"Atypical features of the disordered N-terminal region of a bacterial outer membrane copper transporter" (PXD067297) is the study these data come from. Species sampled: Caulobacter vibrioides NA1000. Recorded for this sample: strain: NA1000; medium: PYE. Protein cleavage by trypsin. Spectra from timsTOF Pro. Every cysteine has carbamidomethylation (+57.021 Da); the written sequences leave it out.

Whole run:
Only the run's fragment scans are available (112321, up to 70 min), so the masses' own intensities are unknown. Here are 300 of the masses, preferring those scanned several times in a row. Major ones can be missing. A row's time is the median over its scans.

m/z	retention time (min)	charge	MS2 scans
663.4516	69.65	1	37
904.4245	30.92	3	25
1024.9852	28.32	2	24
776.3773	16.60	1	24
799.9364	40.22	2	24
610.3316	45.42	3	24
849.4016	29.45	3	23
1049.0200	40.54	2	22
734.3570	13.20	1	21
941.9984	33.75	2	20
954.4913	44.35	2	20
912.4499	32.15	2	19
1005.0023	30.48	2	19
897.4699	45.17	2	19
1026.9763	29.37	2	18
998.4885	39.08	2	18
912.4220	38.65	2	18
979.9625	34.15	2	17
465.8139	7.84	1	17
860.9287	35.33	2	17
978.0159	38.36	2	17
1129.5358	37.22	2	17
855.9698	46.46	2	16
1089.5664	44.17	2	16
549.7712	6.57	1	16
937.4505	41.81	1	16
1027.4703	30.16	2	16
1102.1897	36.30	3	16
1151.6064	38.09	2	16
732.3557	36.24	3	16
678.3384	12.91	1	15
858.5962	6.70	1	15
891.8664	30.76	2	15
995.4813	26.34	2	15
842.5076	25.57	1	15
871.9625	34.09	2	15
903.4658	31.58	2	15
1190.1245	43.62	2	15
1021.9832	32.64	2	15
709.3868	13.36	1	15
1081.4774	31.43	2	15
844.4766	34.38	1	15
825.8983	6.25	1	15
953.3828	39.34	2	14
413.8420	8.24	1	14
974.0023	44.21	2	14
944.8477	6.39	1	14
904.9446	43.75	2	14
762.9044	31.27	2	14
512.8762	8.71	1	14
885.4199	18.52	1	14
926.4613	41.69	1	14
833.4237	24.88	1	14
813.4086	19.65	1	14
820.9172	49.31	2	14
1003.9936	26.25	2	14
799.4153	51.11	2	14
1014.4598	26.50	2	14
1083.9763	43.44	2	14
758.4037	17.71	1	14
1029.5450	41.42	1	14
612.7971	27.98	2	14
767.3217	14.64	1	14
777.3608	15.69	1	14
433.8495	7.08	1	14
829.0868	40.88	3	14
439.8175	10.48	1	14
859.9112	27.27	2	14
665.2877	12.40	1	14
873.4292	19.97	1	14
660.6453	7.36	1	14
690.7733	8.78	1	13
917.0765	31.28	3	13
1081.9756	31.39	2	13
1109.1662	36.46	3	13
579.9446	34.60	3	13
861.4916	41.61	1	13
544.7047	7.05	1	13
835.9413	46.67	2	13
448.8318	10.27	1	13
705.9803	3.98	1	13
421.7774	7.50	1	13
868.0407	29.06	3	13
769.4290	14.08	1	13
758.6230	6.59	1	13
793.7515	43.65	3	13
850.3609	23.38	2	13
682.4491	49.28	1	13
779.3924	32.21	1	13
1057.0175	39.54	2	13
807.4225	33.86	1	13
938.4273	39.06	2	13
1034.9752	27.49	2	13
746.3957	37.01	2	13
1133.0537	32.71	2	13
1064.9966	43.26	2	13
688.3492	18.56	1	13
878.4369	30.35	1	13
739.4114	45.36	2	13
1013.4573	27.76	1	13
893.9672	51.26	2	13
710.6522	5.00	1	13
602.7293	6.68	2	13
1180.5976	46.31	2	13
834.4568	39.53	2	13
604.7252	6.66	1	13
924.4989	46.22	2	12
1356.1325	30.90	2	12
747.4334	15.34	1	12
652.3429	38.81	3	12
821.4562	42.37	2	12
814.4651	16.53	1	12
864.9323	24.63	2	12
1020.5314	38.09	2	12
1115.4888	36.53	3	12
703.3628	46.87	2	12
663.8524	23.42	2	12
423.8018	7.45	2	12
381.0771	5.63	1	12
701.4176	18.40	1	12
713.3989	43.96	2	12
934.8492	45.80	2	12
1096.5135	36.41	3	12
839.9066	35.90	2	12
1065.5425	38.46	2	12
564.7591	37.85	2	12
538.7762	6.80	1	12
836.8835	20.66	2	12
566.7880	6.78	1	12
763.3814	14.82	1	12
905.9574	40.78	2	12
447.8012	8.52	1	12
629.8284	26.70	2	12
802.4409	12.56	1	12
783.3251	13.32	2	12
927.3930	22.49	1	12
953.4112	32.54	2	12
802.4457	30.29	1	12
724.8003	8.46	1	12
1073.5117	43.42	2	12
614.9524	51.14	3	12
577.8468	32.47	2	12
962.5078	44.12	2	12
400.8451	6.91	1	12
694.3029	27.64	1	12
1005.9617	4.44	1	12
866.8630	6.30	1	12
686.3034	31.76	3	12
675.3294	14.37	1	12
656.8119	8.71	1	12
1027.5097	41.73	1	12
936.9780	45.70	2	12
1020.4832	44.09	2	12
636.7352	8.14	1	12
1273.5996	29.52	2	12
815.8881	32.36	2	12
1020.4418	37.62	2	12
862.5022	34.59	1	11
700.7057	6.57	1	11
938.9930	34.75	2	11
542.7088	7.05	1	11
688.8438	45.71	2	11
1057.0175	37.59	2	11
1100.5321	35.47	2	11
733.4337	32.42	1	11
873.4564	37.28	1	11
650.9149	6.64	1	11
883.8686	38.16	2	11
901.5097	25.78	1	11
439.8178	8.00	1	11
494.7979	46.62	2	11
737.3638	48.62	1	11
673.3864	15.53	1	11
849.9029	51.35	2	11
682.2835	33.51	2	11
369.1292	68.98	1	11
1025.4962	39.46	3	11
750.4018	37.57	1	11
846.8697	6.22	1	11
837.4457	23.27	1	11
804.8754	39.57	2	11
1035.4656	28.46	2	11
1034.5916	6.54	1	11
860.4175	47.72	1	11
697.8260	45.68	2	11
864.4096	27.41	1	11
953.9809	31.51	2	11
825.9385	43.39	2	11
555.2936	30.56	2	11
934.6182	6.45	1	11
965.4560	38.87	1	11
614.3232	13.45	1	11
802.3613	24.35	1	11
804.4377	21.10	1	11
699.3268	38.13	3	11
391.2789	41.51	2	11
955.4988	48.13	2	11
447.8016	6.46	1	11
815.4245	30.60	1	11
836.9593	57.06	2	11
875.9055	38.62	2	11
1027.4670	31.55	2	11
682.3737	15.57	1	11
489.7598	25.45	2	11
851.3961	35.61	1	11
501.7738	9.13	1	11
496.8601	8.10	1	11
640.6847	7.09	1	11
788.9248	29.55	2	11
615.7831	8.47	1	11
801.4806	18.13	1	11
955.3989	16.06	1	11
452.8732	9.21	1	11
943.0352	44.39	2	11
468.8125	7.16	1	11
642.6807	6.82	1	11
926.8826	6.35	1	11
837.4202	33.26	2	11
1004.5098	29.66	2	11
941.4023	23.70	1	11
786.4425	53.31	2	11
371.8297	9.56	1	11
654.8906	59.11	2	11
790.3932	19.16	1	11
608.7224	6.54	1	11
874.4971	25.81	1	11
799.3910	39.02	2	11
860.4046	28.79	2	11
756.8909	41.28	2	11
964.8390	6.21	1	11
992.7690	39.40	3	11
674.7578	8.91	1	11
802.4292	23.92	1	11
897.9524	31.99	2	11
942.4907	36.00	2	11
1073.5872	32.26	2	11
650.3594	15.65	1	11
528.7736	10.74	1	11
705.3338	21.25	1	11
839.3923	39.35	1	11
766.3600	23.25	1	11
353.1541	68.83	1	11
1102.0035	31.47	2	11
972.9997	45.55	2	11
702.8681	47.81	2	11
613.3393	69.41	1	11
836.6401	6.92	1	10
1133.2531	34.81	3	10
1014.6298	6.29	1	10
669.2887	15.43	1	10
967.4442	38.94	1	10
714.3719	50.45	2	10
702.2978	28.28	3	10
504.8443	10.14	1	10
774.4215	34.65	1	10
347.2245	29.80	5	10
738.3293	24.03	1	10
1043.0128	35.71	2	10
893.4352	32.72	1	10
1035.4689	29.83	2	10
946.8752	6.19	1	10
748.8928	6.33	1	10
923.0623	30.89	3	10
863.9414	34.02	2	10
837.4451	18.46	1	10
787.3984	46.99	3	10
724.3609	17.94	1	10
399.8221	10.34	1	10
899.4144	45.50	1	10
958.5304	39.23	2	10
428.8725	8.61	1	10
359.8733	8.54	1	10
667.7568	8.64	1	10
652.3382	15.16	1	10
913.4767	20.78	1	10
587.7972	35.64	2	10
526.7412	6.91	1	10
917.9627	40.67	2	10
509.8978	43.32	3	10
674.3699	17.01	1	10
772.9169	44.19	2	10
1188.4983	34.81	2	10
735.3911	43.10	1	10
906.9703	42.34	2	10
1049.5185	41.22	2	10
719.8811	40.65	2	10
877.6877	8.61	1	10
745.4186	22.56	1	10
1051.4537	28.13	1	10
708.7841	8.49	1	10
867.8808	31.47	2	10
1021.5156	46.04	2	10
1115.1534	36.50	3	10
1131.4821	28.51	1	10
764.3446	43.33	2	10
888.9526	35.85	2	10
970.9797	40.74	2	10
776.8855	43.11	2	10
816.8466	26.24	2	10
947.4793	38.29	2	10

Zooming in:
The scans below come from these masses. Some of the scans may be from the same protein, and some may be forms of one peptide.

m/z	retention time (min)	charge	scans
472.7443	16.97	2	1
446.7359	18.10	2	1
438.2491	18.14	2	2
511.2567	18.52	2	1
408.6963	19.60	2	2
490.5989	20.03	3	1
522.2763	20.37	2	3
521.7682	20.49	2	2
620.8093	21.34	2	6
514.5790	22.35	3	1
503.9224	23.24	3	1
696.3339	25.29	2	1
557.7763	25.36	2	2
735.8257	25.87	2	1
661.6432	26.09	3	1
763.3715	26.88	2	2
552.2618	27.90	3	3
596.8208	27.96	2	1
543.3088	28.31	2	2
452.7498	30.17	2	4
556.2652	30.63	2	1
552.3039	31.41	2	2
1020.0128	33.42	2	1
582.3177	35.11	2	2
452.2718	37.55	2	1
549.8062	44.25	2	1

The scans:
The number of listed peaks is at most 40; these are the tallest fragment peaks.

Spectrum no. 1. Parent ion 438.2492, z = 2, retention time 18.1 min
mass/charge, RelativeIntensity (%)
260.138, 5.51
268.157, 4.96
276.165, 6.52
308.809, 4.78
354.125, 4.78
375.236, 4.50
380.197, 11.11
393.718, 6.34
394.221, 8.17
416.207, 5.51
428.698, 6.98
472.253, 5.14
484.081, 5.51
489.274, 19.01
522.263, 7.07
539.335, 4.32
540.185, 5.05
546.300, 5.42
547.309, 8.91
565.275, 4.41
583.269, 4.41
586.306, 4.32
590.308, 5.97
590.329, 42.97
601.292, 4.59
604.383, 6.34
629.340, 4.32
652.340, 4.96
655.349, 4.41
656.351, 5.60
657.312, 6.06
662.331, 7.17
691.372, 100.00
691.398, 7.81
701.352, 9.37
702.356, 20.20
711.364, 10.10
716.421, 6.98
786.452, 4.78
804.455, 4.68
Explained peaks: 276.165 -> y2, 375.236 -> y3, 489.274 -> y4, 590.329 -> y5, 691.372 -> y6, 804.455 -> y7, 472.253 -> y4-NH3, 786.452 -> y7-H2O, 394.221 -> y7-NH3++
Best hit: ALTTNVTR - near certain, 99%
Protein: Chemotaxis protein methyltransferase (CCNA_00444, A0A0H3C6W0)

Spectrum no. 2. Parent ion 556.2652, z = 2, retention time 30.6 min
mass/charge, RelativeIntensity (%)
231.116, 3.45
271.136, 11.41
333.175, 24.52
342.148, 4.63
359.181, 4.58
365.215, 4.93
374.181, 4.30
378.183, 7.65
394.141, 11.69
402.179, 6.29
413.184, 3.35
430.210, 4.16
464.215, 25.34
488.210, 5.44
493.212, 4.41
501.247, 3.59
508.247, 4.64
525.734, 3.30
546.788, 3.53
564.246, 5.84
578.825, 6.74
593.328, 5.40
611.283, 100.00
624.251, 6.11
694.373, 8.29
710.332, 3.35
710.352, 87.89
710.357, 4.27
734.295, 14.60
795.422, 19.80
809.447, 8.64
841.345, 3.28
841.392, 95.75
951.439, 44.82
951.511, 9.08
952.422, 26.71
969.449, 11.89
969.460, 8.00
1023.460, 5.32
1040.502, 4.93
Explained peaks: 333.175 -> y3, 464.215 -> y4, 611.283 -> y5, 710.352 -> y6, 841.392 -> y7, 969.449 -> y8, 271.136 -> b3, 402.179 -> b4, 501.247 -> b5, 951.439 -> y8-H2O, 952.422 -> y8-NH3, 1023.460 -> y9-NH3, 374.181 -> a4, 231.116 -> internal MV, 378.183 -> internal MVF, 394.141 -> internal FMD, 430.210 -> internal AQMV, 493.212 -> internal VFMD
Best hit: AAQMVFMDAK - near certain, 99%
Protein: aminomethyltransferase (gcvT, A0A0H3CD57)

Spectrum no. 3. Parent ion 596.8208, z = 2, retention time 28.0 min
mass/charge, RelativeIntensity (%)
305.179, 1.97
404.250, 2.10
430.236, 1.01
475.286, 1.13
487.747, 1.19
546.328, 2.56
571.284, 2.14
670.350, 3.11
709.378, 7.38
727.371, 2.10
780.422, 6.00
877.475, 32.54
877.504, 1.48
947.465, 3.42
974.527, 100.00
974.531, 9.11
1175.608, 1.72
Explained peaks: 305.179 -> y3, 404.250 -> y4, 475.286 -> y5, 546.328 -> y6, 709.378 -> y7, 780.422 -> y8, 877.475 -> y9, 974.531 -> y10, 430.236 -> y9-H2O++, 571.284 -> internal PPAYAA
Best hit: FAPPAYAAVGTK - near certain, 99%
Protein: aminomethyltransferase (gcvT, A0A0H3CD57)

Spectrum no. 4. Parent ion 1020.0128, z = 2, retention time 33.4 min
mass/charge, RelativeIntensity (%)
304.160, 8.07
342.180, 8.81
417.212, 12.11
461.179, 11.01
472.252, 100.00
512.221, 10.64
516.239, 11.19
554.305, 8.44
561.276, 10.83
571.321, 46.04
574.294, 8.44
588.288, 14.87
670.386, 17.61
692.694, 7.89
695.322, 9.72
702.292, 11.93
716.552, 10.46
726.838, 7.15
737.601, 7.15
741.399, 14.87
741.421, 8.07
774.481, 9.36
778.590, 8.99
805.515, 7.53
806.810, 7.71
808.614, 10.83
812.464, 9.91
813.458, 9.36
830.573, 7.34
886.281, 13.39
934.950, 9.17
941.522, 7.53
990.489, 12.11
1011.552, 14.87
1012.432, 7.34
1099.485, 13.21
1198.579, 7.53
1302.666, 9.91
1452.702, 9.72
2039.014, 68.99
Explained peaks: 304.160 -> y2, 472.252 -> y4, 571.321 -> y5, 670.386 -> y6, 741.421 -> y7, 812.464 -> y8, 1011.552 -> y10, 1302.666 -> y13, 934.950 -> y18++, 1099.485 -> b11, 588.288 -> b6-H2O
Best hit: VAYNGTMGAYAQAAVVPAER - very likely, 90%
Protein: Quinone oxidoreductase (qor, A0A0H3CEK4)

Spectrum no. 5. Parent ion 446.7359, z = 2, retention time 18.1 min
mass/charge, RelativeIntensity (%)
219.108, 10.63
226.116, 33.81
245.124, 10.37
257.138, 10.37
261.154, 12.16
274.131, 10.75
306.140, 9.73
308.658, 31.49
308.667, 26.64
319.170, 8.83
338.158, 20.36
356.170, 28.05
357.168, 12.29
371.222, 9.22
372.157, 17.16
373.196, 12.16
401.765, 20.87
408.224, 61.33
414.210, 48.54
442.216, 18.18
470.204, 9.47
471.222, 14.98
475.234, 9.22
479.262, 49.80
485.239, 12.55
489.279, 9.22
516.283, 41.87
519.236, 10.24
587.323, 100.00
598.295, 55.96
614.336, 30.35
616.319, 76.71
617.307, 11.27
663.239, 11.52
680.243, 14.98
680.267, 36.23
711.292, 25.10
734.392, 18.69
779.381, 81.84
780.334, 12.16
Explained peaks: 261.154 -> y2, 408.224 -> y3, 479.262 -> y4, 616.319 -> y5, 308.667 -> y5++, 779.381 -> y6, 414.210 -> b3, 356.170 -> internal HAF, 519.236 -> internal YHAF
Best hit: LYHAFNK - very likely, 95%
Protein: Ribonucleoside-diphosphate reductase subunit beta (CCNA_00261, A0A0H3C4U9)

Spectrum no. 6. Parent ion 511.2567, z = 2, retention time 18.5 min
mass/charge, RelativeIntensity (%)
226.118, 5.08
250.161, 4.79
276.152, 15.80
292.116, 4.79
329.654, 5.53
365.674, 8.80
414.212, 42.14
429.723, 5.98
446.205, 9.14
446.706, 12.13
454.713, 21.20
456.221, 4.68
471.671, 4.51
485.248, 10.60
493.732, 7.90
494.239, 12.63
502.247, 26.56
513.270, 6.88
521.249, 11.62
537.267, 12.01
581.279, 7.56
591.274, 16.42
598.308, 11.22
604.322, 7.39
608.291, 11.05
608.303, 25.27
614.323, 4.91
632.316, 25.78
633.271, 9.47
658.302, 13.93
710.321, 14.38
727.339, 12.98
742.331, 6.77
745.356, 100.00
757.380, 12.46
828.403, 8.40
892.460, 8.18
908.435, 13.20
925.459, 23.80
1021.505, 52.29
Compared with scan 5, the neutral mass is about 129.04 Da heavier. Shared peaks include scan 5's b3. Shifted by that mass: scan 5's y3 to 537.267 (y4 here), y4 to 608.303 (y5 here), y5 to 745.356 (y6 here), y6 to 908.435 (y7 here).
Explained peaks: 276.152 -> y2, 537.267 -> y4, 608.303 -> y5, 745.356 -> y6, 908.435 -> y7, 454.713 -> y7++, 414.212 -> b3, 485.248 -> b4, 632.316 -> b5, 591.274 -> y5-NH3, 727.339 -> y6-H2O, 446.205 -> y7-NH3++, 604.322 -> a5, 502.247 -> precursor-H2O++, 1021.505 -> precursor
Best hit: LYHAFNKE - near certain, 99%
Protein: Ribonucleoside-diphosphate reductase subunit beta (CCNA_00261, A0A0H3C4U9)

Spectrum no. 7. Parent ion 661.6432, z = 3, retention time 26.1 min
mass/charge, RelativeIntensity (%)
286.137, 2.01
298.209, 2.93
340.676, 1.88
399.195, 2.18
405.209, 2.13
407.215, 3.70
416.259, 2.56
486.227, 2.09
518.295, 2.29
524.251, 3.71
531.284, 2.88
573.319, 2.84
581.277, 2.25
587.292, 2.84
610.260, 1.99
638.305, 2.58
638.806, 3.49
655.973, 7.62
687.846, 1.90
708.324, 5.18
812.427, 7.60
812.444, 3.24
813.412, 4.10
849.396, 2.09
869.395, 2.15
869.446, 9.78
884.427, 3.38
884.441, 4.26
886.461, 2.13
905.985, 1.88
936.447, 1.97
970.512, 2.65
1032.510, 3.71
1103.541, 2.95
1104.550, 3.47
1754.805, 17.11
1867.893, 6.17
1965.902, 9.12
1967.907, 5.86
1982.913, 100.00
Explained peaks: 416.259 -> y4, 531.284 -> y5, 399.195 -> y7++, 884.427 -> y8, 524.251 -> y9++, 638.305 -> y11++, 687.846 -> y12++, 849.396 -> y15++, 1754.805 -> y16, 1867.893 -> y17, 286.137 -> b3, 708.324 -> b7, 936.447 -> b9, 869.395 -> b16++, 655.973 -> precursor-NH3+++, 1982.913 -> precursor, 638.806 -> y11++ 13C
Best hit: DLGADHVIDYSHEDVAAR - near certain, 99%
Protein: Quinone oxidoreductase (qor, A0A0H3CEK4)

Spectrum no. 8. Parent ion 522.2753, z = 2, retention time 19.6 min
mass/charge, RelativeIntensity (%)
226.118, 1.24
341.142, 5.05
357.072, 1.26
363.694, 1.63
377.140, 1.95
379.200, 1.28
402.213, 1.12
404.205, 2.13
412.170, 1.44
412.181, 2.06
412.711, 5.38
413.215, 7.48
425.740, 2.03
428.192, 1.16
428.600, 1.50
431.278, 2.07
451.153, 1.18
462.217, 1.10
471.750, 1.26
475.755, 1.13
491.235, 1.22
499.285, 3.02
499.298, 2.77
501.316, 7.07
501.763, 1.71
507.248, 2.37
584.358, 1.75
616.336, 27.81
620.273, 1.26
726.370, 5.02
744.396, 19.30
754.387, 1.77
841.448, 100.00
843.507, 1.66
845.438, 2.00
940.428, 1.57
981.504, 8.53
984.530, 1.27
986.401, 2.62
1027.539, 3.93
Explained peaks: 501.316 -> y5, 616.336 -> y6, 744.396 -> y7, 841.448 -> y8, 471.750 -> y9++, 363.694 -> y7-H2O++, 412.711 -> y8-NH3++, 226.118 -> internal PQ, 341.142 -> internal PQD, 412.181 -> internal PQDA
Best hit: TTPQDAIAAR - near certain, 99%
Protein: DUF4440 domain-containing protein (CCNA_01138, A0A0H3C5P9)

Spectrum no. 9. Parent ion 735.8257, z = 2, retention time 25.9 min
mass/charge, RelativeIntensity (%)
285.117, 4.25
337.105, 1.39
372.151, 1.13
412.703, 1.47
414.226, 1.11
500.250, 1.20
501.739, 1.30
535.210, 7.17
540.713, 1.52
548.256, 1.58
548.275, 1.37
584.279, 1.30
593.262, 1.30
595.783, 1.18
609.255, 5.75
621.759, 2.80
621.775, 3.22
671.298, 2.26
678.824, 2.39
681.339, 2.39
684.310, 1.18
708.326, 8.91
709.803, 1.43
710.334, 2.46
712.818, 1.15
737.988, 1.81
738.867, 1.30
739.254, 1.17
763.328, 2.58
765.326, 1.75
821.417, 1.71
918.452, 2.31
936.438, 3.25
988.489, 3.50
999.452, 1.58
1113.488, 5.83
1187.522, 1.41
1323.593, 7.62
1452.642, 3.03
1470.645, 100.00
Relative to scan 7, this peptide measures about 512.27 Da lighter. Recurring here: that scan's b7 and b9. Moved by the same mass, divided by the ion's charge: that scan's y8 to 372.151 (y3 here), y15++ to 593.262 (y10++ here).
Explained peaks: 285.117 -> y2, 372.151 -> y3, 535.210 -> y4, 763.328 -> y6, 999.452 -> y8, 593.262 -> y10++, 621.775 -> y11++, 609.255 -> b6, 708.326 -> b7, 821.417 -> b8, 936.438 -> b9, 1323.593 -> b12, 1470.645 -> precursor
Best hit: DLGADHVIDYSHE - near certain, 99%
Protein: Quinone oxidoreductase (qor, A0A0H3CEK4)

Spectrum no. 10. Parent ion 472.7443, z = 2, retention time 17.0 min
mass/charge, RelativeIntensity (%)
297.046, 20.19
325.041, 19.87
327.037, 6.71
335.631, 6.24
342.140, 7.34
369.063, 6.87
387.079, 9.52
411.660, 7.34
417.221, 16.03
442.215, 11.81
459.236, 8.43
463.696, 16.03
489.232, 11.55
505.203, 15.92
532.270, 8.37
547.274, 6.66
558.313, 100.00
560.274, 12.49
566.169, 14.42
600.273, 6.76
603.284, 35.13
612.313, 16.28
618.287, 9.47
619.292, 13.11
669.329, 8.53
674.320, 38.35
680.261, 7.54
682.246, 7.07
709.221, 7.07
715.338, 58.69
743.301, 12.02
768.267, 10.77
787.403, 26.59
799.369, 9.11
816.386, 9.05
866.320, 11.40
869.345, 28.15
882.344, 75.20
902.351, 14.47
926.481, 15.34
Explained peaks: 342.140 -> y3, 505.203 -> y4, 618.287 -> y5, 715.338 -> y6, 816.386 -> y7, 600.273 -> y5-H2O
Best hit: KTPLYDAH - very likely, 90%
Protein: aminomethyltransferase (gcvT, A0A0H3CD57)

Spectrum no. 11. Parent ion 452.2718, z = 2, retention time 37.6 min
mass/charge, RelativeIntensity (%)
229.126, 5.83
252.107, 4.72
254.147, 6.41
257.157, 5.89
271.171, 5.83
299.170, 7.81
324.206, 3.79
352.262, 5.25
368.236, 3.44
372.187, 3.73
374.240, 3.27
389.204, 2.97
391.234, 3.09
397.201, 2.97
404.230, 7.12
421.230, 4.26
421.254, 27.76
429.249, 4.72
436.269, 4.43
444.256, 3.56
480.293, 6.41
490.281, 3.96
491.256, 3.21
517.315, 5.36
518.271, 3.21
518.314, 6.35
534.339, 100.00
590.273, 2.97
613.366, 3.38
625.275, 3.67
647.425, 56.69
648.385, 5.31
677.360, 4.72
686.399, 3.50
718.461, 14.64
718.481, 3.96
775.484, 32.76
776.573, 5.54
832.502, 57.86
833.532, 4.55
Explained peaks: 421.254 -> y3, 534.339 -> y4, 647.425 -> y5, 718.461 -> y6, 775.484 -> y7, 832.502 -> y8, 257.157 -> y2-NH3, 404.230 -> y3-NH3, 517.315 -> y4-NH3, 299.170 -> internal GGAL
Best hit: AGGALLFVR - near certain, 99%
Protein: Thioesterase superfamily protein (CCNA_02169, A0A0H3CA05)

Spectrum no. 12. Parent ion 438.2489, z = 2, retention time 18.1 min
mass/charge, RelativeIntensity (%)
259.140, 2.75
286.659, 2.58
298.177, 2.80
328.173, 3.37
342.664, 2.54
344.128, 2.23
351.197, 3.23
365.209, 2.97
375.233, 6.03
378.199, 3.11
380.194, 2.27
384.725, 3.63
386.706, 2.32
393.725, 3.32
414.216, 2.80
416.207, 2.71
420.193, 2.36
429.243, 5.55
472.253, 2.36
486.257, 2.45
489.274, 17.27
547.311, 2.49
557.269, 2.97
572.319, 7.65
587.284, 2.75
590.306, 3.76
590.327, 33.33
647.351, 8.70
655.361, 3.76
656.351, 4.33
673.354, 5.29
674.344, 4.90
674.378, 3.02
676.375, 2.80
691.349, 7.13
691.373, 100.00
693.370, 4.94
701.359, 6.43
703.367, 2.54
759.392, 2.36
Same precursor as scan 1 and at about the same time. The peaks in common include scan 1's y3, y4, y5 and y6.
Explained peaks: 375.233 -> y3, 489.274 -> y4, 590.327 -> y5, 691.373 -> y6, 259.140 -> y2-NH3, 472.253 -> y4-NH3, 572.319 -> y5-H2O, 286.659 -> y5-H2O++, 673.354 -> y6-H2O, 674.344 -> y6-NH3, 393.725 -> y7-H2O++, 429.243 -> precursor-H2O++
Best hit: ALTTNVTR - near certain, 99%
Protein: Chemotaxis protein methyltransferase (CCNA_00444, A0A0H3C6W0)

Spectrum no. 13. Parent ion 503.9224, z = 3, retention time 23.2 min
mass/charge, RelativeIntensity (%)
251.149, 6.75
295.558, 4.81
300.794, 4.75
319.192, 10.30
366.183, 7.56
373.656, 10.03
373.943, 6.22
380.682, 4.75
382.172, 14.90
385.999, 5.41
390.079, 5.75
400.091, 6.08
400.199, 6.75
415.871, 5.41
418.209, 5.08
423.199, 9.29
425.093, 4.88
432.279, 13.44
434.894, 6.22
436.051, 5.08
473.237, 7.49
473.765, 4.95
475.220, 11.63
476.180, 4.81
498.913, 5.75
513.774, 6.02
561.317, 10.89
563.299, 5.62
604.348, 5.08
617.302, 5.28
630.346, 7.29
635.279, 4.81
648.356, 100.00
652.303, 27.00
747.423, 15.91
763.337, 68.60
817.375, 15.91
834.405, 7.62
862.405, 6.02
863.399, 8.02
Explained peaks: no ion series assigned
Best hit: no reliable match

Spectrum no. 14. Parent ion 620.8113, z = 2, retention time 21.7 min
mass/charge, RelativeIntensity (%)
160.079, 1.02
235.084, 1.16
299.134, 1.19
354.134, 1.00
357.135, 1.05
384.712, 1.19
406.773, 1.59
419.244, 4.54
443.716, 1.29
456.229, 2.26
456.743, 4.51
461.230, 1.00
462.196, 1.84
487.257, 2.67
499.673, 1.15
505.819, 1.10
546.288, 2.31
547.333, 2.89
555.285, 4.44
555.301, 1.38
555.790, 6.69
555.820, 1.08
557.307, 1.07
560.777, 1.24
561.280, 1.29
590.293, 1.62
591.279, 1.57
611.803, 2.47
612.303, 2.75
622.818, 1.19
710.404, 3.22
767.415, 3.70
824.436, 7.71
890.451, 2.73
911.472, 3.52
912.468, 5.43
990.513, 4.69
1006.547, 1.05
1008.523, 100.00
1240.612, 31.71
Explained peaks: 419.244 -> y3, 547.333 -> y4, 710.404 -> y5, 767.415 -> y6, 824.436 -> y7, 911.472 -> y8, 1008.523 -> y9, 555.285 -> y10++, 990.513 -> y9-H2O, 546.288 -> y10-H2O++, 611.803 -> precursor-H2O++, 612.303 -> precursor-NH3++, 1240.612 -> precursor, 299.134 -> internal PSGG, 462.196 -> internal PSGGY, 590.293 -> internal PSGGYK
Best hit: MTPSGGYKPFR - near certain, 99%
Protein: Ribonucleoside-diphosphate reductase subunit beta (CCNA_00261, A0A0H3C4U9)

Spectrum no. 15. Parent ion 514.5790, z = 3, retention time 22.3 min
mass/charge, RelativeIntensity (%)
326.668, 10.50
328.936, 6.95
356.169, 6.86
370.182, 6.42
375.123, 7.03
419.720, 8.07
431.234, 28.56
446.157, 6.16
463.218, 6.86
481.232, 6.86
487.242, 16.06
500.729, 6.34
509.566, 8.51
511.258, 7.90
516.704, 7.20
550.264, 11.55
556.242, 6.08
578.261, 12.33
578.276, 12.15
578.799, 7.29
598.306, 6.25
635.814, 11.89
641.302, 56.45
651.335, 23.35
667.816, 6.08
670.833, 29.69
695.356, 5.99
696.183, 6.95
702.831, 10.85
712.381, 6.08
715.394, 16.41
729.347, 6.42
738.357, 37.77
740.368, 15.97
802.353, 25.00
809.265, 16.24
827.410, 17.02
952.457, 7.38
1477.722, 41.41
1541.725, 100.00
Explained peaks: 431.234 -> y4, 578.276 -> y5, 802.353 -> y7, 702.831 -> y13++, 641.302 -> b6, 740.368 -> b7, 827.410 -> b8, 738.357 -> y7-CH4SO, 952.457 -> y9-CH4SO, 670.833 -> y13-CH4SO++, 1541.725 -> precursor
Best hit: HAGLFDVSHM(+15.99)GQAR - very likely, 90%
Protein: aminomethyltransferase (gcvT, A0A0H3CD57)

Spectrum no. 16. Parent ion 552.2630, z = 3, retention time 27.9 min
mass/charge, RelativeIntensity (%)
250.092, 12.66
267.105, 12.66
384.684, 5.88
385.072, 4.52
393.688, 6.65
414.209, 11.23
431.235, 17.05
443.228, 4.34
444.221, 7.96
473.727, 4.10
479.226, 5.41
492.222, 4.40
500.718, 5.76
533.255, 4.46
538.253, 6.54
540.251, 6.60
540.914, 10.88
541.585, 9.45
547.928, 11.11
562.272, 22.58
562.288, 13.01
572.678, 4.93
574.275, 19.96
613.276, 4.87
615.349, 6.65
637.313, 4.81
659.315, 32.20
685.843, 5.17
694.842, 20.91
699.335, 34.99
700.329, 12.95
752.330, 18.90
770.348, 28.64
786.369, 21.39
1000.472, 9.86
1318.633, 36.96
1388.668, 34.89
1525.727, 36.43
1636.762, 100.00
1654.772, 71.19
Explained peaks: 431.235 -> y4, 562.272 -> y5, 699.335 -> y6, 786.369 -> y7, 393.688 -> y7++, 443.228 -> y8++, 1000.472 -> y9, 574.275 -> y10++, 659.315 -> y12++, 1388.668 -> y13, 694.842 -> y13++, 1525.727 -> y14, 267.105 -> b2, 770.348 -> b7, 414.209 -> y4-NH3, 384.684 -> y7-H2O++, 492.222 -> y9-NH3++, 685.843 -> y13-H2O++, 637.313 -> b6-H2O, 752.330 -> b7-H2O, 538.253 -> b10-H2O++, 1654.772 -> precursor
Best hit: EHAGLFDVSHMGQAR - near certain, 99%
Protein: aminomethyltransferase (gcvT, A0A0H3CD57)

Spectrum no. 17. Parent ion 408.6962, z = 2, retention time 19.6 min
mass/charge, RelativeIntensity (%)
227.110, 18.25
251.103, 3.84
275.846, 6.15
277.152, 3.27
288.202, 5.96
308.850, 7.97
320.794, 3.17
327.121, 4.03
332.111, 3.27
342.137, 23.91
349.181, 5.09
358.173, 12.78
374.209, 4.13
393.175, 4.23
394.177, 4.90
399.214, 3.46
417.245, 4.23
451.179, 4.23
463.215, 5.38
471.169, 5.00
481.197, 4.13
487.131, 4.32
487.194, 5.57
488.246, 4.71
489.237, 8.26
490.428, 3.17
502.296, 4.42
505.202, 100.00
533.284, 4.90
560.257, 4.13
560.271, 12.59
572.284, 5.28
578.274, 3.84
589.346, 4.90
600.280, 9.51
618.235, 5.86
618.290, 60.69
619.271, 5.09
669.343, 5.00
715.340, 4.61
Against scan 10, the neutral mass is about 128.10 Da lighter. Shared peaks include scan 10's y3, y4, y5 and y6.
Explained peaks: 227.110 -> y2, 342.137 -> y3, 505.202 -> y4, 618.290 -> y5, 715.340 -> y6, 358.173 -> y6++, 487.194 -> y4-H2O, 600.280 -> y5-H2O, 277.152 -> internal LY, 463.215 -> internal LYDA, 560.271 -> internal PLYDA
Best hit: TPLYDAH - near certain, 99%
Protein: aminomethyltransferase (gcvT, A0A0H3CD57)

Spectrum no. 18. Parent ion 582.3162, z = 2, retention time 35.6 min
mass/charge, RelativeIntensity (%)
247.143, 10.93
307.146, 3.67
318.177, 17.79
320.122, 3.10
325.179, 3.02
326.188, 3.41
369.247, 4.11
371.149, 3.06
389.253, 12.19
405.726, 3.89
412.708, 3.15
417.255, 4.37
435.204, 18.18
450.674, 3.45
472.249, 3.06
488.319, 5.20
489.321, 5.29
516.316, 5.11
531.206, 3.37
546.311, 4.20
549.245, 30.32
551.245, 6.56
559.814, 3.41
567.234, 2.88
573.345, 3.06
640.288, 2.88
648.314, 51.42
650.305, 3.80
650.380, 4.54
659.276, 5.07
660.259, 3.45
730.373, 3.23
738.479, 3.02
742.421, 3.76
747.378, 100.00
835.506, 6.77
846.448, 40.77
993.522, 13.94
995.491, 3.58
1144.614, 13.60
Explained peaks: 307.146 -> y2, 435.204 -> y4, 549.245 -> y5, 648.314 -> y6, 747.378 -> y7, 846.448 -> y8, 993.522 -> y9, 318.177 -> b3, 417.255 -> b4, 516.316 -> b5, 389.253 -> a4, 247.143 -> internal FV
Best hit: GLFVVVNGACK - near certain, 99%
Protein: aminomethyltransferase (gcvT, A0A0H3CD57)

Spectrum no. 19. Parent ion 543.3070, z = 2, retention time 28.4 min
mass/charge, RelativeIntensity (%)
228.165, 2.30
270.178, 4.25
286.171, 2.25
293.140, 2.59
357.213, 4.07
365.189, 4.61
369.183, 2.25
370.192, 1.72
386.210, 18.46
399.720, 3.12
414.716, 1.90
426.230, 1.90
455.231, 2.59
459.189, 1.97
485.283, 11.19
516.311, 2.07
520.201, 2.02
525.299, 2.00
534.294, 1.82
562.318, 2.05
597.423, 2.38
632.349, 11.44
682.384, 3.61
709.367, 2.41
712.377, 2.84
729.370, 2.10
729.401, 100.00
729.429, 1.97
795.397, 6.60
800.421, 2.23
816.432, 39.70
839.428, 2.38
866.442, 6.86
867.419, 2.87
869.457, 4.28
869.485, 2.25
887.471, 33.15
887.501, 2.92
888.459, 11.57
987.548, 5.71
Explained peaks: 386.210 -> y3, 485.283 -> y4, 632.349 -> y5, 729.401 -> y6, 816.432 -> y7, 887.471 -> y8, 270.178 -> b3, 357.213 -> b4, 369.183 -> y3-NH3, 712.377 -> y6-NH3, 399.720 -> y7-H2O++, 869.457 -> y8-H2O, 682.384 -> b7-H2O, 534.294 -> precursor-H2O++
Best hit: VVASPFVPNR - near certain, 99%
Protein: aminomethyltransferase (gcvT, A0A0H3CD57)

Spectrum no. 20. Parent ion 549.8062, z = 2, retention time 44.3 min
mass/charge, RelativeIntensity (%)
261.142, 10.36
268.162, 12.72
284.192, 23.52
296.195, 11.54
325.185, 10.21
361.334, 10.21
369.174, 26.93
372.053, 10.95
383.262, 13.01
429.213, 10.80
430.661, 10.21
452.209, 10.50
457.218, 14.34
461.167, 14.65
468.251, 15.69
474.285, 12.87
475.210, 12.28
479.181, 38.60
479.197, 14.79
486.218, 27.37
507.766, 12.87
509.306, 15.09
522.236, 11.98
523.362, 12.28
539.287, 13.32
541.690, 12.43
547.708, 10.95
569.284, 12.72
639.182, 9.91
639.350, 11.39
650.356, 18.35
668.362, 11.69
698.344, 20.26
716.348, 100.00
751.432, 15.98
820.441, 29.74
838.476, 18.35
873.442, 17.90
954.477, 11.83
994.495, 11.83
Explained peaks: 261.142 -> y2, 716.348 -> y7, 284.192 -> b3, 383.262 -> b4, 751.432 -> b8, 838.476 -> b9, 698.344 -> y7-H2O, 820.441 -> b9-H2O, 369.174 -> internal VPDG
Best hit: AVLVPDGVSLE - toss-up, 55%
Protein: Quinone oxidoreductase (qor, A0A0H3CEK4), if the peptide is right

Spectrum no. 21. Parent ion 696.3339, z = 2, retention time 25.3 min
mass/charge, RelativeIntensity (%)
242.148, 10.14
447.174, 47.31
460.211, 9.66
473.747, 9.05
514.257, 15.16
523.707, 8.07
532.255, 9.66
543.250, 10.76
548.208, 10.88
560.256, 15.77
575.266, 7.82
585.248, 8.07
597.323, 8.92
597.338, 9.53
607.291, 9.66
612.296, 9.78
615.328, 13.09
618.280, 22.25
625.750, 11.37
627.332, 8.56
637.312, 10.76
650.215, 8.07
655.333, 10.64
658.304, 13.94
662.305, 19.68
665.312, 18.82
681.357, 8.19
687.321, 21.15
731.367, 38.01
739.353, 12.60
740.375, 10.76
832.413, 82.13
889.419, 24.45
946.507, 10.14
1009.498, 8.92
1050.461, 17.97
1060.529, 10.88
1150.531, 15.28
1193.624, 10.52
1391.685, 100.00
Explained peaks: 618.280 -> y6, 731.367 -> y7, 832.413 -> y8, 1060.529 -> y10, 447.174 -> b4, 560.256 -> b5, 889.419 -> b8, 637.312 -> y12-NH3++, 687.321 -> precursor-H2O++
Best hit: TTEDITLDAEGAR - near certain, 99%
Protein: DUF4440 domain-containing protein (CCNA_01138, A0A0H3C5P9)

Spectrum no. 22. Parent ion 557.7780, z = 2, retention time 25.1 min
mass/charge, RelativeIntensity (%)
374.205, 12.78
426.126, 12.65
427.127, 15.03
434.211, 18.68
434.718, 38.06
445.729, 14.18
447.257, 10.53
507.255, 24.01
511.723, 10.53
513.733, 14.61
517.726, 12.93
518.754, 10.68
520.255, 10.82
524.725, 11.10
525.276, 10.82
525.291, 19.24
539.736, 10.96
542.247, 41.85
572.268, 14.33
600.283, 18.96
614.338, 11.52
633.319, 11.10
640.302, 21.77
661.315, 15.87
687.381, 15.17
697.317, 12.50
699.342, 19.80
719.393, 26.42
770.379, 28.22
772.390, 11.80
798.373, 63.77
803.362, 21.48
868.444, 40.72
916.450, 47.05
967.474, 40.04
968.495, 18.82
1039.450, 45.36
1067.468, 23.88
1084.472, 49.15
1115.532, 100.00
Compared with scan 17, the neutral mass is about 298.16 Da heavier. Moved by the same mass, divided by the ion's charge: that scan's y2 to 525.276 (y6 here), y3 to 640.302 (y7 here), y4 to 803.362 (y8 here), y5 to 916.450 (y9 here), y6++ to 507.255 (y10++ here).
Explained peaks: 525.276 -> y6, 640.302 -> y7, 803.362 -> y8, 916.450 -> y9, 507.255 -> y10++, 661.315 -> b6, 798.373 -> b7, 520.255 -> b10++, 572.268 -> b5-H2O, 633.319 -> a6, 770.379 -> a7, 374.205 -> internal PLY
Best hit: TPLYDAHVAAG - near certain, 99%
Protein: aminomethyltransferase (gcvT, A0A0H3CD57)

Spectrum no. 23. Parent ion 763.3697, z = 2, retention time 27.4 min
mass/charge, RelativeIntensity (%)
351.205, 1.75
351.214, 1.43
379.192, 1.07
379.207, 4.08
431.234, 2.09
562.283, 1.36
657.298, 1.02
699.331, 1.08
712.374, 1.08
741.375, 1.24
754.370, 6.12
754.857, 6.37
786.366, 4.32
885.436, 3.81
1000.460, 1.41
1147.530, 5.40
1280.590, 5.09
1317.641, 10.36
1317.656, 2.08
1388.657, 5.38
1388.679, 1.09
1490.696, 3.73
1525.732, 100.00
Compared with scan 15, the neutral mass is about 15.99 Da lighter. The peaks in common include that scan's y4. Moved by the same mass: scan 15's y5 to 562.283, y7 to 786.366.
Explained peaks: 431.234 -> y4, 562.283 -> y5, 699.331 -> y6, 786.366 -> y7, 885.436 -> y8, 1000.460 -> y9, 1147.530 -> y10, 1317.641 -> y12, 1388.679 -> y13, 379.207 -> b4, 1280.590 -> b12, 351.214 -> a4, 754.370 -> precursor-H2O++, 754.857 -> precursor-NH3++, 1525.732 -> precursor
Best hit: HAGLFDVSHMGQAR - near certain, 99%
Protein: aminomethyltransferase (gcvT, A0A0H3CD57)

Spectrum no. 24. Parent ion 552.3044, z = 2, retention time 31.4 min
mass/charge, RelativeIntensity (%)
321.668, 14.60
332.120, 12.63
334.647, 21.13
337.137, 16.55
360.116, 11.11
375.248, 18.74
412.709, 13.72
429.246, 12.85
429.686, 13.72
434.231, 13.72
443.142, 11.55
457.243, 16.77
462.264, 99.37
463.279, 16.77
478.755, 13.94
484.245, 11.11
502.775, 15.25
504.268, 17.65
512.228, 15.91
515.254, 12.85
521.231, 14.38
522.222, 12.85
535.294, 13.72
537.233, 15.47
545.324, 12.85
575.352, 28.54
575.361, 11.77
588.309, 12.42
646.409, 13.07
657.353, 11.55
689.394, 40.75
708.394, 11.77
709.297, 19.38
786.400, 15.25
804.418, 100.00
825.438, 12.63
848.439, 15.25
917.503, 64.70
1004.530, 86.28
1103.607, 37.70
Explained peaks: 462.264 -> y4, 575.352 -> y5, 689.394 -> y6, 804.418 -> y7, 917.503 -> y8, 1004.530 -> y9, 502.775 -> y9++, 786.400 -> y7-H2O, 512.228 -> b5-NH3, 1103.607 -> precursor
Best hit: VSLDNISSIR - near certain, 99%
Protein: Flagellar motor switch protein FliM (fliM, B8GXB5)

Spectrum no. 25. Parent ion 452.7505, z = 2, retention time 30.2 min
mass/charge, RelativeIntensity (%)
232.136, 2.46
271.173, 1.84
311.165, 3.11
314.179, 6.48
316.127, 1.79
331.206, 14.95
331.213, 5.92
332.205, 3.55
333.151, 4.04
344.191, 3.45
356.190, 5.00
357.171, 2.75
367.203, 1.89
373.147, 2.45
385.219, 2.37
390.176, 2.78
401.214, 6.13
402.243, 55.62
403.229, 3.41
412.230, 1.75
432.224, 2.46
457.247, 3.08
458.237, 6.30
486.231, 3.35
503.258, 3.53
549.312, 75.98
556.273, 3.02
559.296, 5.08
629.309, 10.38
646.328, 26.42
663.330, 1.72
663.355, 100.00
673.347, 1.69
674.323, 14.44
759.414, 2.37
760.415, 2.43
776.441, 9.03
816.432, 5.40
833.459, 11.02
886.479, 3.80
Explained peaks: 232.136 -> y2, 331.206 -> y3, 402.243 -> y4, 549.312 -> y5, 663.355 -> y6, 776.441 -> y7, 833.459 -> y8, 356.190 -> b4, 503.258 -> b5, 314.179 -> y3-NH3, 385.219 -> y4-NH3, 646.328 -> y6-NH3, 759.414 -> y7-NH3, 816.432 -> y8-NH3, 486.231 -> b5-NH3, 432.224 -> internal GLNF
Best hit: AGLNFAVGR - near certain, 99%
Protein: aminomethyltransferase (gcvT, A0A0H3CD57)

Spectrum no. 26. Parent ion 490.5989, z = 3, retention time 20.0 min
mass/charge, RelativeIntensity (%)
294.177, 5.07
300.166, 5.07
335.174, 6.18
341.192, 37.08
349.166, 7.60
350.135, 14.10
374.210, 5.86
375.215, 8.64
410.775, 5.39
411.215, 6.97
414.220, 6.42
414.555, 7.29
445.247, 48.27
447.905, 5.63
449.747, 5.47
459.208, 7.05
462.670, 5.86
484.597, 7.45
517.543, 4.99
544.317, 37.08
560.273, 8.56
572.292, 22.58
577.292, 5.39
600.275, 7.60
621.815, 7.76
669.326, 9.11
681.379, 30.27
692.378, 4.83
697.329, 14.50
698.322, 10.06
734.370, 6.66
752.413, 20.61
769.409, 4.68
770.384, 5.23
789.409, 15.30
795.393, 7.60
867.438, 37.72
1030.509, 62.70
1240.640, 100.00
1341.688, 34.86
Relative to scan 10, the neutral mass is about 525.30 Da heavier. Moved by the same mass: scan 10's y3 to 867.438 (y9 here), y4 to 1030.509 (y10 here), y6 to 1240.640 (y12 here), y7 to 1341.688 (y13 here).
Explained peaks: 374.210 -> y4, 445.247 -> y5, 544.317 -> y6, 681.379 -> y7, 341.192 -> y7++, 752.413 -> y8, 867.438 -> y9, 1030.509 -> y10, 572.292 -> y11++, 1240.640 -> y12, 414.220 -> y12+++, 1341.688 -> y13, 789.409 -> b7, 484.597 -> precursor-H2O+++, 350.135 -> internal YDA, 697.329 -> internal PLYDAH, 414.555 -> y12+++ 13C
Best hit: KTPLYDAHVAAGAR - near certain, 99%
Protein: aminomethyltransferase (gcvT, A0A0H3CD57)

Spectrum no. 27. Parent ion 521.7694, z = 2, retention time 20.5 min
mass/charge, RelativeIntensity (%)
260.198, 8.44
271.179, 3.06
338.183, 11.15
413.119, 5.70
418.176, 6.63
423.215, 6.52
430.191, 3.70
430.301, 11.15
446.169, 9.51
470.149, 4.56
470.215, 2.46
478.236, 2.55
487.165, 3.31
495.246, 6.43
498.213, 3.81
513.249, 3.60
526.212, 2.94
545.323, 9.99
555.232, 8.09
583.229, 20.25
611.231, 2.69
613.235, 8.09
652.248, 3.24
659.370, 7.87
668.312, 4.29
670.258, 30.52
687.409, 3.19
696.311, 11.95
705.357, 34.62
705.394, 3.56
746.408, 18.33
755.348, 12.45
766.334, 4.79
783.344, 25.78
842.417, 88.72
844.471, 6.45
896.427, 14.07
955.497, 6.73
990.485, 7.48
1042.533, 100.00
Explained peaks: 260.198 -> y2, 430.301 -> y4, 545.323 -> y5, 705.357 -> y6, 842.417 -> y7, 955.497 -> y8, 338.183 -> b3, 498.213 -> b4, 613.235 -> b5, 670.258 -> b6, 783.344 -> b7, 896.427 -> b8, 652.248 -> b6-H2O, 470.215 -> a4, 755.348 -> a7, 513.249 -> precursor-NH3++, 1042.533 -> precursor, 413.119 -> internal HCD, 446.169 -> internal CDGI
Best hit: SLHCDGIIK - near certain, 99%
Protein: Ribonucleoside-diphosphate reductase subunit beta (CCNA_00261, A0A0H3C4U9)

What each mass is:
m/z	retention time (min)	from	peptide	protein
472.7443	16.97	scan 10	KTPLYDAH	gcvT
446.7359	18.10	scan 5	LYHAFNK	Ribonucleoside-diphosphate reductase subunit beta (A0A0H3C4U9)
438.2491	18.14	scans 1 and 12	ALTTNVTR	Chemotaxis protein methyltransferase (A0A0H3C6W0)
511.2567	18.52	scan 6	LYHAFNKE	Ribonucleoside-diphosphate reductase subunit beta (A0A0H3C4U9)
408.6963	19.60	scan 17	TPLYDAH	gcvT
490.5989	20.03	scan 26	KTPLYDAHVAAGAR	gcvT
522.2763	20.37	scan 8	TTPQDAIAAR	DUF4440 domain-containing protein (A0A0H3C5P9)
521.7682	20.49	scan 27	SLHCDGIIK	Ribonucleoside-diphosphate reductase subunit beta (A0A0H3C4U9)
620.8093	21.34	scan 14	MTPSGGYKPFR	Ribonucleoside-diphosphate reductase subunit beta (A0A0H3C4U9)
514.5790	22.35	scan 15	HAGLFDVSHM(+15.99)GQAR	gcvT
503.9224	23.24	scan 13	not assigned	-
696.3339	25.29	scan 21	TTEDITLDAEGAR	DUF4440 domain-containing protein (A0A0H3C5P9)
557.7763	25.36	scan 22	TPLYDAHVAAG	gcvT
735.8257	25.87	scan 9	DLGADHVIDYSHE	qor
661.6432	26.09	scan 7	DLGADHVIDYSHEDVAAR	qor
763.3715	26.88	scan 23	HAGLFDVSHMGQAR	gcvT
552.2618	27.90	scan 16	EHAGLFDVSHMGQAR	gcvT
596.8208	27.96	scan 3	FAPPAYAAVGTK	gcvT
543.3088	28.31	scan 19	VVASPFVPNR	gcvT
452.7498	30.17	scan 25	AGLNFAVGR	gcvT
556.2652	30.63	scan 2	AAQMVFMDAK	gcvT
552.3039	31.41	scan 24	VSLDNISSIR	fliM
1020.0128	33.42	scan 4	VAYNGTMGAYAQAAVVPAER	qor
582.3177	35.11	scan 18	GLFVVVNGACK	gcvT
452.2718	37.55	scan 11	AGGALLFVR	Thioesterase superfamily protein (A0A0H3CA05)
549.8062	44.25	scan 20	AVLVPDGVSLE (uncertain)	qor, if the peptide is right

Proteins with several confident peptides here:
- Scans 2, 3, 10, 15, 16, 17, 18, 19, 22, 23, 25 and 26: 11 peptides of aminomethyltransferase (gcvT, A0A0H3CD57). These scans cover residues 13-26, 52-66, 117-127, 171-180, 257-265, 336-347 and 361-370 of its 375 residues.
- Scans 4, 7 and 9: 3 peptides of Quinone oxidoreductase (qor, A0A0H3CEK4). These scans cover residues 83-102 and 180-197 of its 321 residues. Scan 20 may belong here too.
- Scans 5, 6, 14 and 27: 4 peptides of Ribonucleoside-diphosphate reductase subunit beta (CCNA_00261, A0A0H3C4U9). These scans cover residues 13-23 and 202-218 of its 347 residues.
- Scans 8 and 21: 2 peptides of DUF4440 domain-containing protein (CCNA_01138, A0A0H3C5P9). These scans cover residues 2-11 and 70-82 of its 125 residues.